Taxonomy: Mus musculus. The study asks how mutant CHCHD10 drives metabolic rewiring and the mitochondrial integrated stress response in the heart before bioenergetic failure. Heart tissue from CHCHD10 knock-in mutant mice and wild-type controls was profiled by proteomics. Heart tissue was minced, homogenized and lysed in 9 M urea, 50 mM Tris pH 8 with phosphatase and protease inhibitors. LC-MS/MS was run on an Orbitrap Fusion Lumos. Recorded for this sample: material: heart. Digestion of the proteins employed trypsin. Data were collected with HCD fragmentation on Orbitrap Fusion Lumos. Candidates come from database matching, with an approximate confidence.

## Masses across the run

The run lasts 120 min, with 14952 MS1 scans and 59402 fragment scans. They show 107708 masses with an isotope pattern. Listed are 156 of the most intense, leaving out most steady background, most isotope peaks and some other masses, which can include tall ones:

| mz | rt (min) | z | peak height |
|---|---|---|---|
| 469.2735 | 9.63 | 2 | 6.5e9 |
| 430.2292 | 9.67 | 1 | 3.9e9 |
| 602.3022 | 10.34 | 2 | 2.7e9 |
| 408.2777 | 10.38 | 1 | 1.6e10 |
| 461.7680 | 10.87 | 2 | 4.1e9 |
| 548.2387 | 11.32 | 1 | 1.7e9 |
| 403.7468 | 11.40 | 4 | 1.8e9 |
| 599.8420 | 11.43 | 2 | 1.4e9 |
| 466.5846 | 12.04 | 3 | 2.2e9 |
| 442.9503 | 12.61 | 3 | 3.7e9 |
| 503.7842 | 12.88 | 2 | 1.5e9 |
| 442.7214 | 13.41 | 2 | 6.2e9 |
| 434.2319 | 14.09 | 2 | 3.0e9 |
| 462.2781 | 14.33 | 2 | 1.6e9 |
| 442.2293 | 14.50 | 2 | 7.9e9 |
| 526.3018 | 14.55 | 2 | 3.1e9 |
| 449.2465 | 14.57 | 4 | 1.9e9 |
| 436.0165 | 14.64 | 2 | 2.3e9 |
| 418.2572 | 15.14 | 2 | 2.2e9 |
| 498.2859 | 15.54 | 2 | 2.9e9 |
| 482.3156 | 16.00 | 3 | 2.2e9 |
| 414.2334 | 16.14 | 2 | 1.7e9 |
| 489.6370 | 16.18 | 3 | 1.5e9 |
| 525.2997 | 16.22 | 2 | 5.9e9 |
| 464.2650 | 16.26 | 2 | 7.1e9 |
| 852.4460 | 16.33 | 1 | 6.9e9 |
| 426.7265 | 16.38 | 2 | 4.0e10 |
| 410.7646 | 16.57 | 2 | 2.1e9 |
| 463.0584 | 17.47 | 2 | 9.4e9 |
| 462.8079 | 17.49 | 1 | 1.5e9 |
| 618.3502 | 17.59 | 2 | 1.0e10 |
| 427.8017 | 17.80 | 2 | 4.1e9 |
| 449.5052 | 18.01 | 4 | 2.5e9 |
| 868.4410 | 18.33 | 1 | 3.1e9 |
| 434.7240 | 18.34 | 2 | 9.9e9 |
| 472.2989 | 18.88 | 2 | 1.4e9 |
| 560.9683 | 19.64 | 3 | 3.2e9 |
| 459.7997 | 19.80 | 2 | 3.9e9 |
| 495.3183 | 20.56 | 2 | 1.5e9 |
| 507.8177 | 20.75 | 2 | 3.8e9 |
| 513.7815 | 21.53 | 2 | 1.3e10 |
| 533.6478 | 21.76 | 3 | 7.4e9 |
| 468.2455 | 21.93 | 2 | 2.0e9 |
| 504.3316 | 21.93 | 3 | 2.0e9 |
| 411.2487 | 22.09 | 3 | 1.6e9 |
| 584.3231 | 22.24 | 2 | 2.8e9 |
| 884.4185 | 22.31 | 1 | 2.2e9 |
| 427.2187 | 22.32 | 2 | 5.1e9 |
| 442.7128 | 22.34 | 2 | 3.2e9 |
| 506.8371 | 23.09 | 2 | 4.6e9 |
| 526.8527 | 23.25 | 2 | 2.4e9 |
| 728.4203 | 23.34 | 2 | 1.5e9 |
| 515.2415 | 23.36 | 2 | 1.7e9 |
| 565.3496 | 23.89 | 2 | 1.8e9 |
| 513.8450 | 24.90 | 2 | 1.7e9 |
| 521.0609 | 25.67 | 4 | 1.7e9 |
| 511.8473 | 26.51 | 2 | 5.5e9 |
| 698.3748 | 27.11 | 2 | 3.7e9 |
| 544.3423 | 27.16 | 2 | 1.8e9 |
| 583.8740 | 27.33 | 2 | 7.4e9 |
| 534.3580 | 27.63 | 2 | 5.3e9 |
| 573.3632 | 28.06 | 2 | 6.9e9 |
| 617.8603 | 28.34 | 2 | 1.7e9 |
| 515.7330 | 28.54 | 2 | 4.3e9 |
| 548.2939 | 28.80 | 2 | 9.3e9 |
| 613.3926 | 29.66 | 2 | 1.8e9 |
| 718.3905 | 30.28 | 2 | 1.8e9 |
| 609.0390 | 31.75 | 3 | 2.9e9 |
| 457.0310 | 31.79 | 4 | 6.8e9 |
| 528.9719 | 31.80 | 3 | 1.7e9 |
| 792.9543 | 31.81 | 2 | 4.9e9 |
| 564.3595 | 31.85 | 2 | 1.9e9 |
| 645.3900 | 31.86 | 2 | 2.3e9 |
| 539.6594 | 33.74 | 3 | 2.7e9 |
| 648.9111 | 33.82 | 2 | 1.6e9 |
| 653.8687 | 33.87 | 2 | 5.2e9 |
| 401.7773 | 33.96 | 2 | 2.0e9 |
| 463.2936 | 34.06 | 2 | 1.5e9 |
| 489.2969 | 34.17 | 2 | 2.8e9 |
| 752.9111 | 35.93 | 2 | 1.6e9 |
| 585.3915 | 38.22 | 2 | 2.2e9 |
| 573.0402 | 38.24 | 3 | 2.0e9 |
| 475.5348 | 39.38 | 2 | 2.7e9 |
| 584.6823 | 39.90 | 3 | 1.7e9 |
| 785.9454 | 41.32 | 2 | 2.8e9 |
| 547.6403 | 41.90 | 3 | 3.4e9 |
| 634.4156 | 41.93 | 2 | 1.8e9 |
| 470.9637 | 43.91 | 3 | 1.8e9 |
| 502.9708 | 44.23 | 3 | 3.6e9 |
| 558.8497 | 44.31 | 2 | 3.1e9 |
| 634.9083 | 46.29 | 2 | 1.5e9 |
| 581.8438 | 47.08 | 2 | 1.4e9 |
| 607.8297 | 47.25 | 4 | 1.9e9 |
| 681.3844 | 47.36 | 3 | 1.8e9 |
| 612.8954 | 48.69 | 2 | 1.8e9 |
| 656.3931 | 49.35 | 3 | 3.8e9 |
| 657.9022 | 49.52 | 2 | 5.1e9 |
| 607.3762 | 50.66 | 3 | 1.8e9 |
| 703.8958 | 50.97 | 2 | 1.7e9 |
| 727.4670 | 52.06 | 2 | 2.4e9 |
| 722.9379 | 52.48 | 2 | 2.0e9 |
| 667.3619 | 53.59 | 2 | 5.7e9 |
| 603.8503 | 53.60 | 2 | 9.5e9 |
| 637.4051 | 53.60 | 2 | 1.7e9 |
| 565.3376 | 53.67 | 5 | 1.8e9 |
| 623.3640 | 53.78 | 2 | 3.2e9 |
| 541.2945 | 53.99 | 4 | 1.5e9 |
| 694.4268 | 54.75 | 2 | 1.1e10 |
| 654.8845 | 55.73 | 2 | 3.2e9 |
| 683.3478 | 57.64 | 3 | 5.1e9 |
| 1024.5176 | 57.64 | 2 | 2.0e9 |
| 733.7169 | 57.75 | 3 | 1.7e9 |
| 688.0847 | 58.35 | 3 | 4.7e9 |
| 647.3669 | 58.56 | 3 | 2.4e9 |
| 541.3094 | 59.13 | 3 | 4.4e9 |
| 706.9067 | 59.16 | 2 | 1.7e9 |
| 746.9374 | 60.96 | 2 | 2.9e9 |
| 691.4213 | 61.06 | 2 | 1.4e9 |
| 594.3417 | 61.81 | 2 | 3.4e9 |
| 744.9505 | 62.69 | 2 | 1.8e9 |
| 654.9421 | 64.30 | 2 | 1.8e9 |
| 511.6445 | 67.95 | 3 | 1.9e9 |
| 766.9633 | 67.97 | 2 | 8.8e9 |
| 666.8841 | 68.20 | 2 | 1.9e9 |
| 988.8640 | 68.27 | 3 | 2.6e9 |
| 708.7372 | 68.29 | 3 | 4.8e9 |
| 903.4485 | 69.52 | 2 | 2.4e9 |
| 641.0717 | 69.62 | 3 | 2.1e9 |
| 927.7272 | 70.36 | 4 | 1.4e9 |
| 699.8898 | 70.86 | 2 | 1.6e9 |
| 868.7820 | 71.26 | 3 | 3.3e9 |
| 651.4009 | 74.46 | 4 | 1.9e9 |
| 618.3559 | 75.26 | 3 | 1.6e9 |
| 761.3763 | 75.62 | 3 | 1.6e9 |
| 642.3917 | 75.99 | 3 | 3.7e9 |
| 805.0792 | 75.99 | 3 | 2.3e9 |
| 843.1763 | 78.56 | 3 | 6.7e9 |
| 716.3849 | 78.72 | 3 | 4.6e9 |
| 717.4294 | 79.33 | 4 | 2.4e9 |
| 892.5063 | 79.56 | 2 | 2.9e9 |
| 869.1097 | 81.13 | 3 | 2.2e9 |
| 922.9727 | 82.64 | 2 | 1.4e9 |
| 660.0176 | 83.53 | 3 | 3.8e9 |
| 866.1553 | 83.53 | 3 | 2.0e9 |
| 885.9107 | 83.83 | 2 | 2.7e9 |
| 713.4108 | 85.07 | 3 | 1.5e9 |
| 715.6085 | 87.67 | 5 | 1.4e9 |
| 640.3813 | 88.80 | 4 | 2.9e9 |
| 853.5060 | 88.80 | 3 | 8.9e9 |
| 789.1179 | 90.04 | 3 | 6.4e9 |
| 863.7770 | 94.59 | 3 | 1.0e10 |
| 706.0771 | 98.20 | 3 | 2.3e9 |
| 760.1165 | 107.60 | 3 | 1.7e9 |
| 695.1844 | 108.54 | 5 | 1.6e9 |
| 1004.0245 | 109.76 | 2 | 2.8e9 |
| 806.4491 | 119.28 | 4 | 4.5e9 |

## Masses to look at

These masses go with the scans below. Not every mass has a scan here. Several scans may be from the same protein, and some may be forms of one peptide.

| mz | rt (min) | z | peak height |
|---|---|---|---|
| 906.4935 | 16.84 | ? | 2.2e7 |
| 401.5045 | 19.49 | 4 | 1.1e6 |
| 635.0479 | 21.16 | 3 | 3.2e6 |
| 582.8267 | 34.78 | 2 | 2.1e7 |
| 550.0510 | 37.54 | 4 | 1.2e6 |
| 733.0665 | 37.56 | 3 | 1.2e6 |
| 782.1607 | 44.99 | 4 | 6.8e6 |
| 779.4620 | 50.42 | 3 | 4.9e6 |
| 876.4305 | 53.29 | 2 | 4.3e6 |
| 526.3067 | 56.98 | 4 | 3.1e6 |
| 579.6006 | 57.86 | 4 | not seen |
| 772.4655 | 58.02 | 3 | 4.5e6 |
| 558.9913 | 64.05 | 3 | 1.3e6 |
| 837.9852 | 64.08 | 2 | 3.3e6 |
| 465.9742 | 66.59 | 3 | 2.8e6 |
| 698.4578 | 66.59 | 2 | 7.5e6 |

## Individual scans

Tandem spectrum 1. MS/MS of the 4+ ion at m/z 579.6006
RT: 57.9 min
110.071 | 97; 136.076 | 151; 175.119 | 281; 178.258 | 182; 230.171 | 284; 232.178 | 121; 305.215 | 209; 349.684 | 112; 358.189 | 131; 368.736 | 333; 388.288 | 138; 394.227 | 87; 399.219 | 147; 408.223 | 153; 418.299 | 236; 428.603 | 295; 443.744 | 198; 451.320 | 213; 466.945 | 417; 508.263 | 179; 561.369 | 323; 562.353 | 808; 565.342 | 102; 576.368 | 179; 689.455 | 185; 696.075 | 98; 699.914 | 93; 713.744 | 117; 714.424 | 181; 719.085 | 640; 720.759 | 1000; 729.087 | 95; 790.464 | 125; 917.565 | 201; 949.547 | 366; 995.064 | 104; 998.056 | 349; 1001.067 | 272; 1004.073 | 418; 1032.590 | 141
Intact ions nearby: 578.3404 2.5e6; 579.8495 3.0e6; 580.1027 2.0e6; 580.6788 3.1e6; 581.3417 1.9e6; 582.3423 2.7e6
Best hit: (tmtpro)-ISALLDDK(tmtpro)DK(tmtpro)ER (99%)
Protein: Protein phosphatase 1 regulatory subunit 12B (Ppp1r12b, Q8BG95)
Ion assignments:
110.071 | 97 "?"; 136.076 | 151 "?"; 175.119 | 281 "y1"; 178.258 | 182 "?"; 230.171 | 284 "?"; 232.178 | 121 "?"; 305.215 | 209 "cleaved tag"; 349.684 | 112 "?"; 358.189 | 131 "?"; 368.736 | 333 "y3(2+)"; 388.288 | 138 "?"; 394.227 | 87 "?"; 399.219 | 147 "?"; 408.223 | 153 "?"; 418.299 | 236 "b1"; 428.603 | 295 "y5(3+)"; 443.744 | 198 "?"; 451.320 | 213 "?"; 466.945 | 417 "y6(3+)"; 508.263 | 179 "?"; 561.369 | 323 "?"; 562.353 | 808 "?"; 565.342 | 102 "?"; 576.368 | 179 "b3"; 689.455 | 185 "b4"; 696.075 | 98 "?"; 699.914 | 93 "y6(2+)"; 713.744 | 117 "?"; 714.424 | 181 "b11(3+)"; 719.085 | 640 "?"; 720.759 | 1000 "?"; 729.087 | 95 "?"; 790.464 | 125 "b9(2+)"; 917.565 | 201 "b6"; 949.547 | 366 "y11(2+)"; 995.064 | 104 "?"; 998.056 | 349 "?"; 1001.067 | 272 "?"; 1004.073 | 418 "?"; 1032.590 | 141 "b7"

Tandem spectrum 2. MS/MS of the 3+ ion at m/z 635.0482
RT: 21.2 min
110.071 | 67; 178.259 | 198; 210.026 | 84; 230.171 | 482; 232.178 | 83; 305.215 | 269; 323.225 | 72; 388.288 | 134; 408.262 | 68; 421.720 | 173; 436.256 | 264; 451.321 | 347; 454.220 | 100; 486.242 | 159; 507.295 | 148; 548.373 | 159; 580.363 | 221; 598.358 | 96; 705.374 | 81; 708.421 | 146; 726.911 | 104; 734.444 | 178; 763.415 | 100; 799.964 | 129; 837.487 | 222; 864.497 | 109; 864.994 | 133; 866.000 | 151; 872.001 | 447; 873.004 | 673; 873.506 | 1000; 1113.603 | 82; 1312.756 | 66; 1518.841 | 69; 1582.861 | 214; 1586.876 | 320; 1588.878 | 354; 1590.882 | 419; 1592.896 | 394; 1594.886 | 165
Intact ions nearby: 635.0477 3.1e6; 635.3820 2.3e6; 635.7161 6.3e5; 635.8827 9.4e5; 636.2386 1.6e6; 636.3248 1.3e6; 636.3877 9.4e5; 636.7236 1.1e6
Best hit: (tmtpro)-MAQQK(tmtpro)QEK(tmtpro) (99%)
Protein: Protein phosphatase 1 regulatory subunit 12B (Ppp1r12b, Q8BG95)
Ion assignments:
110.071 | 67 "?"; 178.259 | 198 "?"; 210.026 | 84 "?"; 230.171 | 482 "?"; 232.178 | 83 "?"; 305.215 | 269 "cleaved tag"; 323.225 | 72 "?"; 388.288 | 134 "?"; 408.262 | 68 "a1"; 421.720 | 173 "?"; 436.256 | 264 "b1"; 451.321 | 347 "y1"; 454.220 | 100 "?"; 486.242 | 159 "?"; 507.295 | 148 "b2"; 548.373 | 159 "?"; 580.363 | 221 "y2"; 598.358 | 96 "b5(2+)"; 705.374 | 81 "?"; 708.421 | 146 "y3"; 726.911 | 104 "b7(2+)"; 734.444 | 178 "y7(2+)"; 763.415 | 100 "b4"; 799.964 | 129 "?"; 837.487 | 222 "?"; 864.497 | 109 "?"; 864.994 | 133 "?"; 866.000 | 151 "?"; 872.001 | 447 "?"; 873.004 | 673 "?"; 873.506 | 1000 "?"; 1113.603 | 82 "?"; 1312.756 | 66 "?"; 1518.841 | 69 "?"; 1582.861 | 214 "?"; 1586.876 | 320 "?"; 1588.878 | 354 "?"; 1590.882 | 419 "?"; 1592.896 | 394 "?"; 1594.886 | 165 "?"

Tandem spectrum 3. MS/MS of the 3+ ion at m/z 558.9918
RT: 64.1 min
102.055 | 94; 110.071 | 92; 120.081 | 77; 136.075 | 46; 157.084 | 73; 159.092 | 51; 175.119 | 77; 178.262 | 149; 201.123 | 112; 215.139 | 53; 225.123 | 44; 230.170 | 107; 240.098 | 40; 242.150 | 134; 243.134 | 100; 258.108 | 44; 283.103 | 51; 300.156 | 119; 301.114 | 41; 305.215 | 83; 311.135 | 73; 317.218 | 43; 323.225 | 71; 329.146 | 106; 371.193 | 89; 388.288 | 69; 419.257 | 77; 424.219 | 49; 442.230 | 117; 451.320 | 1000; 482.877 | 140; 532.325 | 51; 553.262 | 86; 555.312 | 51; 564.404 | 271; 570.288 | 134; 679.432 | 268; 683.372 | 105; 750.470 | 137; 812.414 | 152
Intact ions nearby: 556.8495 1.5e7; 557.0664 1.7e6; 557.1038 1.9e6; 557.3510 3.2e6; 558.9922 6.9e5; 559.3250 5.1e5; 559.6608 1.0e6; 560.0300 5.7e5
Best hit: LQEAQLELADIK(tmtpro) (99%)
Protein: Protein phosphatase 1 regulatory subunit 12B (Ppp1r12b, Q8BG95)
Ion assignments:
102.055 | 94 "Imm-E"; 110.071 | 92 "?"; 120.081 | 77 "?"; 136.075 | 46 "?"; 157.084 | 73 "?"; 159.092 | 51 "?"; 175.119 | 77 "?"; 178.262 | 149 "?"; 201.123 | 112 "?"; 215.139 | 53 "internal LE-CO"; 225.123 | 44 "b2-NH3"; 230.170 | 107 "?"; 240.098 | 40 "internal QE-H2O"; 242.150 | 134 "b2"; 243.134 | 100 "internal LE"; 258.108 | 44 "internal QE"; 283.103 | 51 "?"; 300.156 | 119 "internal LAD"; 301.114 | 41 "?"; 305.215 | 83 "cleaved tag"; 311.135 | 73 "internal QEA-H2O"; 317.218 | 43 "?"; 323.225 | 71 "?"; 329.146 | 106 "internal QEA"; 371.193 | 89 "b3"; 388.288 | 69 "?"; 419.257 | 77 "?"; 424.219 | 49 "b4-H2O"; 442.230 | 117 "b4"; 451.320 | 1000 "y1"; 482.877 | 140 "?"; 532.325 | 51 "?"; 553.262 | 86 "b5-NH3"; 555.312 | 51 "?"; 564.404 | 271 "y2"; 570.288 | 134 "b5"; 679.432 | 268 "y3"; 683.372 | 105 "b6"; 750.470 | 137 "y4"; 812.414 | 152 "b7"

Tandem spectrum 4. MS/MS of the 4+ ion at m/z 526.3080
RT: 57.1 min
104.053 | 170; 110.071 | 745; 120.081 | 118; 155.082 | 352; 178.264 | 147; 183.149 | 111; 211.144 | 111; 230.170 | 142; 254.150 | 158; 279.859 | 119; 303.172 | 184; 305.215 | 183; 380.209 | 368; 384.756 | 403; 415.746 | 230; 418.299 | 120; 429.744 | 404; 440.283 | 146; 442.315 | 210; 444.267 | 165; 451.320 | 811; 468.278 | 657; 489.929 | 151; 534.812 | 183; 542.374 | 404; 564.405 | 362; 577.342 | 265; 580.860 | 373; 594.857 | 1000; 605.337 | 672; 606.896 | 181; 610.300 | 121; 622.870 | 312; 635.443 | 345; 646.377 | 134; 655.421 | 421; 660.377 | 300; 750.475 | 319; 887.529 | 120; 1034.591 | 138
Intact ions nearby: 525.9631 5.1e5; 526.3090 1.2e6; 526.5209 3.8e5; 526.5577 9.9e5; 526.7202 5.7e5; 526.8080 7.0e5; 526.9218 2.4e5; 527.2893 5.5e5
Best hit: (tmtpro)-YHPGVPIFHDALK(tmtpro) (99%)
Protein: Integrin beta-1-binding protein 2 (Itgb1bp2, Q9R000)
Ion assignments:
104.053 | 170 "?"; 110.071 | 745 "Imm-H"; 120.081 | 118 "Imm-F"; 155.082 | 352 "internal PG"; 178.264 | 147 "?"; 183.149 | 111 "internal PI-CO"; 211.144 | 111 "internal PI"; 230.170 | 142 "?"; 254.150 | 158 "internal PGV"; 279.859 | 119 "?"; 303.172 | 184 "b2(2+)"; 305.215 | 183 "cleaved tag"; 380.209 | 368 "b4(2+)"; 384.756 | 403 "?"; 415.746 | 230 "?"; 418.299 | 120 "?"; 429.744 | 404 "b5(2+)"; 440.283 | 146 "a1"; 442.315 | 210 "?"; 444.267 | 165 "y5(2+)"; 451.320 | 811 "y1"; 468.278 | 657 "b1"; 489.929 | 151 "b10(3+)"; 534.812 | 183 "b7(2+)"; 542.374 | 404 "?"; 564.405 | 362 "y2"; 577.342 | 265 "a2"; 580.860 | 373 "?"; 594.857 | 1000 "?"; 605.337 | 672 "b2"; 606.896 | 181 "?"; 610.300 | 121 "internal PIFHD"; 622.870 | 312 "y8(2+)"; 635.443 | 345 "y3"; 646.377 | 134 "?"; 655.421 | 421 "?"; 660.377 | 300 "?"; 750.475 | 319 "y4"; 887.529 | 120 "y5"; 1034.591 | 138 "y6"

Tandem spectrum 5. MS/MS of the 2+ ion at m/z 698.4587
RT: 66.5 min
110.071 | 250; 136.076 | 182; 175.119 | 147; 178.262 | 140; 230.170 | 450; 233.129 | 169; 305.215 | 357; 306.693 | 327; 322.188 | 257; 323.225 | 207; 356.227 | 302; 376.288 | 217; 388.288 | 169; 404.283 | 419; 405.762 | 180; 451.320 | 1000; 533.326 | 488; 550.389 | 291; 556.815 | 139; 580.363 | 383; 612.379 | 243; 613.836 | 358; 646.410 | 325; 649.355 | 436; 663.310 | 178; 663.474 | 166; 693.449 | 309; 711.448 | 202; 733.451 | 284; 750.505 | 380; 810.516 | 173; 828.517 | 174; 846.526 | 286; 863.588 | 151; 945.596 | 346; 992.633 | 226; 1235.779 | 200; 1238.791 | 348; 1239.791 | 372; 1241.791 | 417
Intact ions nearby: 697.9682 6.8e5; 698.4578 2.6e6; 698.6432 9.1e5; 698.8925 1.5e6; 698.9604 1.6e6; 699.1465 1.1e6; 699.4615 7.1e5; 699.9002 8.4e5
Best hit: (tmtpro)-VEISLVK(tmtpro) (99%)
Protein: Integrin beta-1-binding protein 2 (Itgb1bp2, Q9R000)
Ion assignments:
110.071 | 250 "?"; 136.076 | 182 "?"; 175.119 | 147 "?"; 178.262 | 140 "?"; 230.170 | 450 "?"; 233.129 | 169 "?"; 305.215 | 357 "cleaved tag"; 306.693 | 327 "?"; 322.188 | 257 "?"; 323.225 | 207 "?"; 356.227 | 302 "?"; 376.288 | 217 "a1"; 388.288 | 169 "?"; 404.283 | 419 "b1"; 405.762 | 180 "?"; 451.320 | 1000 "y1"; 533.326 | 488 "b2"; 550.389 | 291 "y2"; 556.815 | 139 "?"; 580.363 | 383 "?"; 612.379 | 243 "?"; 613.836 | 358 "?"; 646.410 | 325 "b3"; 649.355 | 436 "?"; 663.310 | 178 "?"; 663.474 | 166 "y3"; 693.449 | 309 "?"; 711.448 | 202 "?"; 733.451 | 284 "?"; 750.505 | 380 "y4"; 810.516 | 173 "?"; 828.517 | 174 "b5-H2O"; 846.526 | 286 "b5"; 863.588 | 151 "y5"; 945.596 | 346 "b6"; 992.633 | 226 "y6"; 1235.779 | 200 "?"; 1238.791 | 348 "?"; 1239.791 | 372 "?"; 1241.791 | 417 "?"

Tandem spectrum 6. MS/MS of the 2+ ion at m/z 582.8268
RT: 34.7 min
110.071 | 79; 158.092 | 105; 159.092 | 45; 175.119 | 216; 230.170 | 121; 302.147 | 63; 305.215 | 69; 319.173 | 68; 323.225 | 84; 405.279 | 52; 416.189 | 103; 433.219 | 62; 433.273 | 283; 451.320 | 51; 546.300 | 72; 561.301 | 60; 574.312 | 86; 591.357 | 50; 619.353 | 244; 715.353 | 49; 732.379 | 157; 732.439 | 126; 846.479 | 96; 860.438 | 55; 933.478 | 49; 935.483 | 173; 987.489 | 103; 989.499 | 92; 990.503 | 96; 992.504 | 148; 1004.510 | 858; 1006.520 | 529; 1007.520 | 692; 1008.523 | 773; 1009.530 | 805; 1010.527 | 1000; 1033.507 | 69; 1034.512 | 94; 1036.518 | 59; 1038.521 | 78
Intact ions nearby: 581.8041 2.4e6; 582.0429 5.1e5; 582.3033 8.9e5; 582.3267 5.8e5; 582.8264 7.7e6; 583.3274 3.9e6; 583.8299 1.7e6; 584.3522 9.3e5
Best hit: (tmtpro)-QWLNSGR (99%)
Protein: Protein phosphatase 1 regulatory subunit 12B (Ppp1r12b, Q8BG95)
Ion assignments:
110.071 | 79 "?"; 158.092 | 105 "y1-NH3"; 159.092 | 45 "Imm-W"; 175.119 | 216 "y1"; 230.170 | 121 "?"; 302.147 | 63 "y3-NH3"; 305.215 | 69 "cleaved tag"; 319.173 | 68 "y3"; 323.225 | 84 "?"; 405.279 | 52 "a1"; 416.189 | 103 "y4-NH3"; 433.219 | 62 "y4"; 433.273 | 283 "b1"; 451.320 | 51 "?"; 546.300 | 72 "y5"; 561.301 | 60 "?"; 574.312 | 86 "p-NH3(2+)"; 591.357 | 50 "a2"; 619.353 | 244 "b2"; 715.353 | 49 "y6-NH3"; 732.379 | 157 "y6"; 732.439 | 126 "b3"; 846.479 | 96 "b4"; 860.438 | 55 "?"; 933.478 | 49 "?"; 935.483 | 173 "?"; 987.489 | 103 "?"; 989.499 | 92 "?"; 990.503 | 96 "?"; 992.504 | 148 "?"; 1004.510 | 858 "?"; 1006.520 | 529 "?"; 1007.520 | 692 "?"; 1008.523 | 773 "?"; 1009.530 | 805 "?"; 1010.527 | 1000 "?"; 1033.507 | 69 "?"; 1034.512 | 94 "?"; 1036.518 | 59 "?"; 1038.521 | 78 "?"

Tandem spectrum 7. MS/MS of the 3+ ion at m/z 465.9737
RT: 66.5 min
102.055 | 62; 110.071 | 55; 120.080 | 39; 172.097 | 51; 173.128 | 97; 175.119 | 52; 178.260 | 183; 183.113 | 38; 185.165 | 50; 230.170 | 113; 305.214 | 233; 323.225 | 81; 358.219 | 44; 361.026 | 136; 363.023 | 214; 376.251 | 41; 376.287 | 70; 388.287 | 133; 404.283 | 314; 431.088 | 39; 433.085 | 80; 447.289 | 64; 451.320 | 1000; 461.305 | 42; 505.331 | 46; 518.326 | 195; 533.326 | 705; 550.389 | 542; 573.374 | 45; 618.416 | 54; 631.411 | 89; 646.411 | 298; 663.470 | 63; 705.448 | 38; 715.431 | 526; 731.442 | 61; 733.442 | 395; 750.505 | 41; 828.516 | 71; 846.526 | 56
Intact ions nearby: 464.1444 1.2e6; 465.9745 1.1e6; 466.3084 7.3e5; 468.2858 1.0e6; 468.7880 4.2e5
Same neutral mass as scan 5, in a different charge state and at about the same time. The peaks in common include scan 5's b1, b2, b3, b5, y1, y2, y3 and y4.
Best hit: (tmtpro)-VEISLVK(tmtpro) (99%)
Protein: Integrin beta-1-binding protein 2 (Itgb1bp2, Q9R000)
Ion assignments:
102.055 | 62 "Imm-E"; 110.071 | 55 "?"; 120.080 | 39 "?"; 172.097 | 51 "?"; 173.128 | 97 "?"; 175.119 | 52 "?"; 178.260 | 183 "?"; 183.113 | 38 "?"; 185.165 | 50 "?"; 230.170 | 113 "?"; 305.214 | 233 "cleaved tag"; 323.225 | 81 "?"; 358.219 | 44 "?"; 361.026 | 136 "?"; 363.023 | 214 "?"; 376.251 | 41 "?"; 376.287 | 70 "a1"; 388.287 | 133 "?"; 404.283 | 314 "b1"; 431.088 | 39 "?"; 433.085 | 80 "?"; 447.289 | 64 "?"; 451.320 | 1000 "y1"; 461.305 | 42 "?"; 505.331 | 46 "a2"; 518.326 | 195 "?"; 533.326 | 705 "b2"; 550.389 | 542 "y2"; 573.374 | 45 "?"; 618.416 | 54 "a3"; 631.411 | 89 "?"; 646.411 | 298 "b3"; 663.470 | 63 "y3"; 705.448 | 38 "a4"; 715.431 | 526 "b4-H2O"; 731.442 | 61 "?"; 733.442 | 395 "b4"; 750.505 | 41 "y4"; 828.516 | 71 "b5-H2O"; 846.526 | 56 "b5"

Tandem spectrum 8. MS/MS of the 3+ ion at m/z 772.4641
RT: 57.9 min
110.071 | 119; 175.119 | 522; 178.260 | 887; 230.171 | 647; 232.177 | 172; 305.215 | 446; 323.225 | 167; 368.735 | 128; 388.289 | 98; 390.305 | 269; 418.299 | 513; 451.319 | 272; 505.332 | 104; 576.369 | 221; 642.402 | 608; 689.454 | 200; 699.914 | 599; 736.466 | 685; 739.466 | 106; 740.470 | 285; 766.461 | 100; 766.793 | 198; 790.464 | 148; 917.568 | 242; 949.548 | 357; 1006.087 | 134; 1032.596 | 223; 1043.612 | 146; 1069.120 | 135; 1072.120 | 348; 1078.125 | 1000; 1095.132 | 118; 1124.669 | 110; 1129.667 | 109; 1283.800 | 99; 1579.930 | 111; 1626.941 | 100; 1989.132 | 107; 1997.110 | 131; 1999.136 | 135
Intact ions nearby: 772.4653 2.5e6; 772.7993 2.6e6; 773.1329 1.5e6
Same neutral mass as scan 1, in a different charge state and at about the same time. Recurring here: that scan's b4, b6, b7, b9(2+), y1, y3(2+), y6(2+) and y11(2+).
Best hit: (tmtpro)-ISALLDDK(tmtpro)DK(tmtpro)ER (99%)
Protein: Protein phosphatase 1 regulatory subunit 12B (Ppp1r12b, Q8BG95)
Ion assignments:
110.071 | 119 "?"; 175.119 | 522 "y1"; 178.260 | 887 "?"; 230.171 | 647 "?"; 232.177 | 172 "?"; 305.215 | 446 "cleaved tag"; 323.225 | 167 "?"; 368.735 | 128 "y3(2+)"; 388.289 | 98 "?"; 390.305 | 269 "a1"; 418.299 | 513 "b1"; 451.319 | 272 "?"; 505.332 | 104 "b2"; 576.369 | 221 "b3"; 642.402 | 608 "y5(2+)"; 689.454 | 200 "b4"; 699.914 | 599 "y6(2+)"; 736.466 | 685 "y3"; 739.466 | 106 "?"; 740.470 | 285 "?"; 766.461 | 100 "p-H2O(3+)"; 766.793 | 198 "p-NH3(3+)"; 790.464 | 148 "b9(2+)"; 917.568 | 242 "b6"; 949.548 | 357 "y11(2+)"; 1006.087 | 134 "?"; 1032.596 | 223 "b7"; 1043.612 | 146 "?"; 1069.120 | 135 "?"; 1072.120 | 348 "?"; 1078.125 | 1000 "?"; 1095.132 | 118 "?"; 1124.669 | 110 "?"; 1129.667 | 109 "?"; 1283.800 | 99 "y5"; 1579.930 | 111 "b9"; 1626.941 | 100 "y8"; 1989.132 | 107 "?"; 1997.110 | 131 "?"; 1999.136 | 135 "?"

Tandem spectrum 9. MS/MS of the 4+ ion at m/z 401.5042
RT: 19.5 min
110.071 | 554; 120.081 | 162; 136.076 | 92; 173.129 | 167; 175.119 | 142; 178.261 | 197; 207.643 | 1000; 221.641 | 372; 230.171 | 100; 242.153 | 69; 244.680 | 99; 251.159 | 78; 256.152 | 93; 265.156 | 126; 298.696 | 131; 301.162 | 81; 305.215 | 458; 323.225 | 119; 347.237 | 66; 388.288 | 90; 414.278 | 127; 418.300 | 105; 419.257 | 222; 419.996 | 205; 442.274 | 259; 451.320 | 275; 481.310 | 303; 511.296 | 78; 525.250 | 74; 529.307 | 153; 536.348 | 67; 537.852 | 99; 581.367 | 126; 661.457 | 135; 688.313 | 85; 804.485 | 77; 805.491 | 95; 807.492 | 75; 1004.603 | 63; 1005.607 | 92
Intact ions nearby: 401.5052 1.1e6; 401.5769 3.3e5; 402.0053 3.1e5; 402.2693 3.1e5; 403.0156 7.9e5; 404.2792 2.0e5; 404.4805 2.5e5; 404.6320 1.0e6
Best hit: (tmtpro)-HSLSGRPLK(tmtpro) (99%)
Protein: Heterogeneous nuclear ribonucleoprotein M (Hnrnpm, Q9D0E1)
Ion assignments:
110.071 | 554 "Imm-H"; 120.081 | 162 "?"; 136.076 | 92 "?"; 173.129 | 167 "?"; 175.119 | 142 "?"; 178.261 | 197 "?"; 207.643 | 1000 "?"; 221.641 | 372 "b1(2+)"; 230.171 | 100 "?"; 242.153 | 69 "?"; 244.680 | 99 "?"; 251.159 | 78 "?"; 256.152 | 93 "b2-H2O(2+)"; 265.156 | 126 "b2(2+)"; 298.696 | 131 "?"; 301.162 | 81 "internal SGR"; 305.215 | 458 "cleaved tag"; 323.225 | 119 "?"; 347.237 | 66 "?"; 388.288 | 90 "?"; 414.278 | 127 "a1"; 418.300 | 105 "?"; 419.257 | 222 "?"; 419.996 | 205 "?"; 442.274 | 259 "b1"; 451.320 | 275 "y1"; 481.310 | 303 "y6(2+)"; 511.296 | 78 "b2-H2O"; 525.250 | 74 "?"; 529.307 | 153 "b2"; 536.348 | 67 "?"; 537.852 | 99 "y7(2+)"; 581.367 | 126 "y8(2+)"; 661.457 | 135 "y3"; 688.313 | 85 "?"; 804.485 | 77 "?"; 805.491 | 95 "?"; 807.492 | 75 "?"; 1004.603 | 63 "?"; 1005.607 | 92 "?"

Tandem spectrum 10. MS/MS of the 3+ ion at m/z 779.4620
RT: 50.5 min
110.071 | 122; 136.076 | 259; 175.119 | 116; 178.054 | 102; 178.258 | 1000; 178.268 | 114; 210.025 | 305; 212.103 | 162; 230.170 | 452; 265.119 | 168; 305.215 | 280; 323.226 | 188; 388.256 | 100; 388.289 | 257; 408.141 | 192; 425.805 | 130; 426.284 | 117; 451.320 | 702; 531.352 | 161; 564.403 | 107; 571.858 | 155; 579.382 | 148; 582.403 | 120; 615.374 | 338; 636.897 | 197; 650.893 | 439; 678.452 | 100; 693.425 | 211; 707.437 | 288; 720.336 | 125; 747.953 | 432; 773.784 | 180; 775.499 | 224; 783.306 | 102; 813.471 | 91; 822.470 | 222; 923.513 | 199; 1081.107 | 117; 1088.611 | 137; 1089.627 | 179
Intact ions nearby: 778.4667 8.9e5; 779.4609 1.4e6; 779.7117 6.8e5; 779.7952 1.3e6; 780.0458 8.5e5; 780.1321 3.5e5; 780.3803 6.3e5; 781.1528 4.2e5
Best hit: (tmtpro)-K(tmtpro)LYESALTENQK(tmtpro) (99%)
Protein: Protein phosphatase 1 regulatory subunit 12B (Ppp1r12b, Q8BG95)
Ion assignments:
110.071 | 122 "?"; 136.076 | 259 "Imm-Y"; 175.119 | 116 "?"; 178.054 | 102 "?"; 178.258 | 1000 "?"; 178.268 | 114 "?"; 210.025 | 305 "?"; 212.103 | 162 "?"; 230.170 | 452 "?"; 265.119 | 168 "?"; 305.215 | 280 "cleaved tag"; 323.226 | 188 "?"; 388.256 | 100 "?"; 388.289 | 257 "?"; 408.141 | 192 "?"; 425.805 | 130 "b2(2+)"; 426.284 | 117 "?"; 451.320 | 702 "y1"; 531.352 | 161 "?"; 564.403 | 107 "?"; 571.858 | 155 "b4(2+)"; 579.382 | 148 "y2"; 582.403 | 120 "?"; 615.374 | 338 "b5(2+)"; 636.897 | 197 "?"; 650.893 | 439 "b6(2+)"; 678.452 | 100 "?"; 693.425 | 211 "y3"; 707.437 | 288 "b7(2+)"; 720.336 | 125 "?"; 747.953 | 432 "?"; 773.784 | 180 "p-NH3(3+)"; 775.499 | 224 "?"; 783.306 | 102 "?"; 813.471 | 91 "b9-H2O(2+)"; 822.470 | 222 "y4"; 923.513 | 199 "y5"; 1081.107 | 117 "?"; 1088.611 | 137 "?"; 1089.627 | 179 "y7-H2O"

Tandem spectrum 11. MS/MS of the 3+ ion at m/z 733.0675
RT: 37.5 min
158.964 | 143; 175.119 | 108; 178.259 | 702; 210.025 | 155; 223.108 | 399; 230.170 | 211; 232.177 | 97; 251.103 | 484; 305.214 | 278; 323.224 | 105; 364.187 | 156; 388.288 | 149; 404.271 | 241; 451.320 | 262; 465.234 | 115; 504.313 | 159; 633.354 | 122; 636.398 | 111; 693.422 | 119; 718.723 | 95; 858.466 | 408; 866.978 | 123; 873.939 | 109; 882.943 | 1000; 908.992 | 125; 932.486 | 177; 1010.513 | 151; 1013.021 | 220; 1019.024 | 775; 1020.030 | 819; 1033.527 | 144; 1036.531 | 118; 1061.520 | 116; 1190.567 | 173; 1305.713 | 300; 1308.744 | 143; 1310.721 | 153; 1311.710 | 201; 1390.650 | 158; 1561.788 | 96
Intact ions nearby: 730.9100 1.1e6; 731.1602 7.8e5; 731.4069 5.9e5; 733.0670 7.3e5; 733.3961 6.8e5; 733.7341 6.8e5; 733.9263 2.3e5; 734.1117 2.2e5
Best hit: SYLTPVRDEEAESLRK(tmtpro) (99%)
Protein: Protein phosphatase 1 regulatory subunit 12B (Ppp1r12b, Q8BG95)
Ion assignments:
158.964 | 143 "?"; 175.119 | 108 "?"; 178.259 | 702 "?"; 210.025 | 155 "?"; 223.108 | 399 "a2"; 230.170 | 211 "?"; 232.177 | 97 "?"; 251.103 | 484 "b2"; 305.214 | 278 "cleaved tag"; 323.224 | 105 "?"; 364.187 | 156 "b3"; 388.288 | 149 "?"; 404.271 | 241 "y4(2+)"; 451.320 | 262 "y1"; 465.234 | 115 "b4"; 504.313 | 159 "y6(2+)"; 633.354 | 122 "y8(2+)"; 636.398 | 111 "?"; 693.422 | 119 "?"; 718.723 | 95 "?"; 858.466 | 408 "y12-NH3(2+)"; 866.978 | 123 "y12(2+)"; 873.939 | 109 "b15(2+)"; 882.943 | 1000 "?"; 908.992 | 125 "y13-NH3(2+)"; 932.486 | 177 "b8"; 1010.513 | 151 "?"; 1013.021 | 220 "?"; 1019.024 | 775 "?"; 1020.030 | 819 "?"; 1033.527 | 144 "a9"; 1036.531 | 118 "?"; 1061.520 | 116 "b9"; 1190.567 | 173 "b10"; 1305.713 | 300 "?"; 1308.744 | 143 "?"; 1310.721 | 153 "?"; 1311.710 | 201 "?"; 1390.650 | 158 "b12"; 1561.788 | 96 "?"

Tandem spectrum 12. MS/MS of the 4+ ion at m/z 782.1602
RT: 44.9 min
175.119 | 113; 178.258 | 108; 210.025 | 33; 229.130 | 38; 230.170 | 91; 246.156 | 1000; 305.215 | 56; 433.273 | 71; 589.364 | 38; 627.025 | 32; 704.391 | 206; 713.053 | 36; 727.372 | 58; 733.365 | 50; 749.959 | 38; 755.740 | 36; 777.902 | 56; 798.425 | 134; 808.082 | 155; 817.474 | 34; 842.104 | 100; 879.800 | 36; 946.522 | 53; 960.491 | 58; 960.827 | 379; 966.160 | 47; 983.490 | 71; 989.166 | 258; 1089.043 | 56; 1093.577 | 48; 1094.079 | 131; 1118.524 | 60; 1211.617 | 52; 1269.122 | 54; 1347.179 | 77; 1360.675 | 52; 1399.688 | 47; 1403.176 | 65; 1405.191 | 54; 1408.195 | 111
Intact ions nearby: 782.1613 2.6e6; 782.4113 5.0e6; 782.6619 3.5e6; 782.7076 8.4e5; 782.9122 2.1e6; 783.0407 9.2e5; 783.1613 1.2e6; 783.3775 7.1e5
Best hit: (tmtpro)-QGVDLEQSRK(tmtpro)EEEQQMLQDAR (99%)
Protein: Protein phosphatase 1 regulatory subunit 12B (Ppp1r12b, Q8BG95)
Ion assignments:
175.119 | 113 "y1"; 178.258 | 108 "?"; 210.025 | 33 "?"; 229.130 | 38 "y2-NH3"; 230.170 | 91 "?"; 246.156 | 1000 "y2"; 305.215 | 56 "cleaved tag"; 433.273 | 71 "b1"; 589.364 | 38 "b3"; 627.025 | 32 "b11(3+)"; 704.391 | 206 "b4"; 713.053 | 36 "b13(3+)"; 727.372 | 58 "y15(3+)"; 733.365 | 50 "y6"; 749.959 | 38 "?"; 755.740 | 36 "b14(3+)"; 777.902 | 56 "p-NH3(4+)"; 798.425 | 134 "b15(3+)"; 808.082 | 155 "y17(3+)"; 817.474 | 34 "b5"; 842.104 | 100 "b16(3+)"; 879.800 | 36 "b17(3+)"; 946.522 | 53 "b6"; 960.491 | 58 "?"; 960.827 | 379 "b19(3+)"; 966.160 | 47 "?"; 983.490 | 71 "?"; 989.166 | 258 "?"; 1089.043 | 56 "?"; 1093.577 | 48 "?"; 1094.079 | 131 "?"; 1118.524 | 60 "y9"; 1211.617 | 52 "y17(2+)"; 1269.122 | 54 "y18(2+)"; 1347.179 | 77 "y20(2+)"; 1360.675 | 52 "?"; 1399.688 | 47 "?"; 1403.176 | 65 "?"; 1405.191 | 54 "?"; 1408.195 | 111 "?"

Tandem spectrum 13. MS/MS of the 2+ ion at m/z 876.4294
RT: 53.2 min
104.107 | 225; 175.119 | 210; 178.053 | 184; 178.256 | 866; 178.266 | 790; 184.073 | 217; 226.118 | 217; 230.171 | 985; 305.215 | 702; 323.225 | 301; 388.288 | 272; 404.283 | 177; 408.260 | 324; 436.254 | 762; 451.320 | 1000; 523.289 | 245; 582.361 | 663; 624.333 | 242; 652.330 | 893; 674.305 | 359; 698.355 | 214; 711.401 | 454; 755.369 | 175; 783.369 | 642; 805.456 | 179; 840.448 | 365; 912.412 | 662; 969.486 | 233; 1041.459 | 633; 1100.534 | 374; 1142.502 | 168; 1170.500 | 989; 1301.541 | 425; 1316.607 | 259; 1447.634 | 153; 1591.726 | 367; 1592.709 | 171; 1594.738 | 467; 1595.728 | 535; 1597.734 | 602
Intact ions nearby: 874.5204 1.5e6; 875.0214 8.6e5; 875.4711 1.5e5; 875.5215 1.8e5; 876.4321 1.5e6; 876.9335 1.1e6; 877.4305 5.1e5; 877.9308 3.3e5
Best hit: (tmtpro)-MSEMEEEMK(tmtpro) (99%)
Protein: Protein phosphatase 1 regulatory subunit 12B (Ppp1r12b, Q8BG95)
Ion assignments:
104.107 | 225 "?"; 175.119 | 210 "?"; 178.053 | 184 "?"; 178.256 | 866 "?"; 178.266 | 790 "?"; 184.073 | 217 "?"; 226.118 | 217 "?"; 230.171 | 985 "?"; 305.215 | 702 "cleaved tag"; 323.225 | 301 "?"; 388.288 | 272 "?"; 404.283 | 177 "?"; 408.260 | 324 "a1"; 436.254 | 762 "b1"; 451.320 | 1000 "y1"; 523.289 | 245 "b2"; 582.361 | 663 "y2"; 624.333 | 242 "a3"; 652.330 | 893 "b3"; 674.305 | 359 "?"; 698.355 | 214 "?"; 711.401 | 454 "y3"; 755.369 | 175 "?"; 783.369 | 642 "b4"; 805.456 | 179 "?"; 840.448 | 365 "y4"; 912.412 | 662 "b5"; 969.486 | 233 "y5"; 1041.459 | 633 "b6"; 1100.534 | 374 "y6"; 1142.502 | 168 "a7"; 1170.500 | 989 "b7"; 1301.541 | 425 "b8"; 1316.607 | 259 "y8"; 1447.634 | 153 "?"; 1591.726 | 367 "?"; 1592.709 | 171 "?"; 1594.738 | 467 "?"; 1595.728 | 535 "?"; 1597.734 | 602 "?"

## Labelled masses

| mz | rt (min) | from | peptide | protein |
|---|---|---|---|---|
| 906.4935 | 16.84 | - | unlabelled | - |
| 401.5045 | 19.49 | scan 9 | (tmtpro)-HSLSGRPLK(tmtpro) | Hnrnpm |
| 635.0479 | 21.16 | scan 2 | (tmtpro)-MAQQK(tmtpro)QEK(tmtpro) | Ppp1r12b |
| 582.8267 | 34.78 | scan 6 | (tmtpro)-QWLNSGR | Ppp1r12b |
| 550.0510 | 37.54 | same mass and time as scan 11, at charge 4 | SYLTPVRDEEAESLRK(tmtpro) | Ppp1r12b |
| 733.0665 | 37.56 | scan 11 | SYLTPVRDEEAESLRK(tmtpro) | Ppp1r12b |
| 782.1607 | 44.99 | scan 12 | (tmtpro)-QGVDLEQSRK(tmtpro)EEEQQMLQDAR | Ppp1r12b |
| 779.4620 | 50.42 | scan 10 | (tmtpro)-K(tmtpro)LYESALTENQK(tmtpro) | Ppp1r12b |
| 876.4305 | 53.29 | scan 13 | (tmtpro)-MSEMEEEMK(tmtpro) | Ppp1r12b |
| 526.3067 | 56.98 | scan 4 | (tmtpro)-YHPGVPIFHDALK(tmtpro) | Itgb1bp2 |
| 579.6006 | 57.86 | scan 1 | (tmtpro)-ISALLDDK(tmtpro)DK(tmtpro)ER | Ppp1r12b |
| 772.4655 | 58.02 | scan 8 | (tmtpro)-ISALLDDK(tmtpro)DK(tmtpro)ER | Ppp1r12b |
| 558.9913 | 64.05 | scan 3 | LQEAQLELADIK(tmtpro) | Ppp1r12b |
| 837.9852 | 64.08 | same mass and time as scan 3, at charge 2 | LQEAQLELADIK(tmtpro) | Ppp1r12b |
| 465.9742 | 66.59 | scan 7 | (tmtpro)-VEISLVK(tmtpro) | Itgb1bp2 |
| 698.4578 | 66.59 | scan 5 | (tmtpro)-VEISLVK(tmtpro) | Itgb1bp2 |

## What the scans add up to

- Scans 1, 2, 3, 6, 8, 10, 11, 12 and 13: 8 peptides of Protein phosphatase 1 regulatory subunit 12B (Ppp1r12b, Q8BG95). These scans cover residues 180-207, 476-487, 617-632, 878-889, 894-905, 911-918 and 940-948 of its 976 residues.
- Scans 4, 5 and 7: 2 peptides of Integrin beta-1-binding protein 2 (Itgb1bp2, Q9R000). These scans cover residues 26-38 and 289-295 of its 350 residues.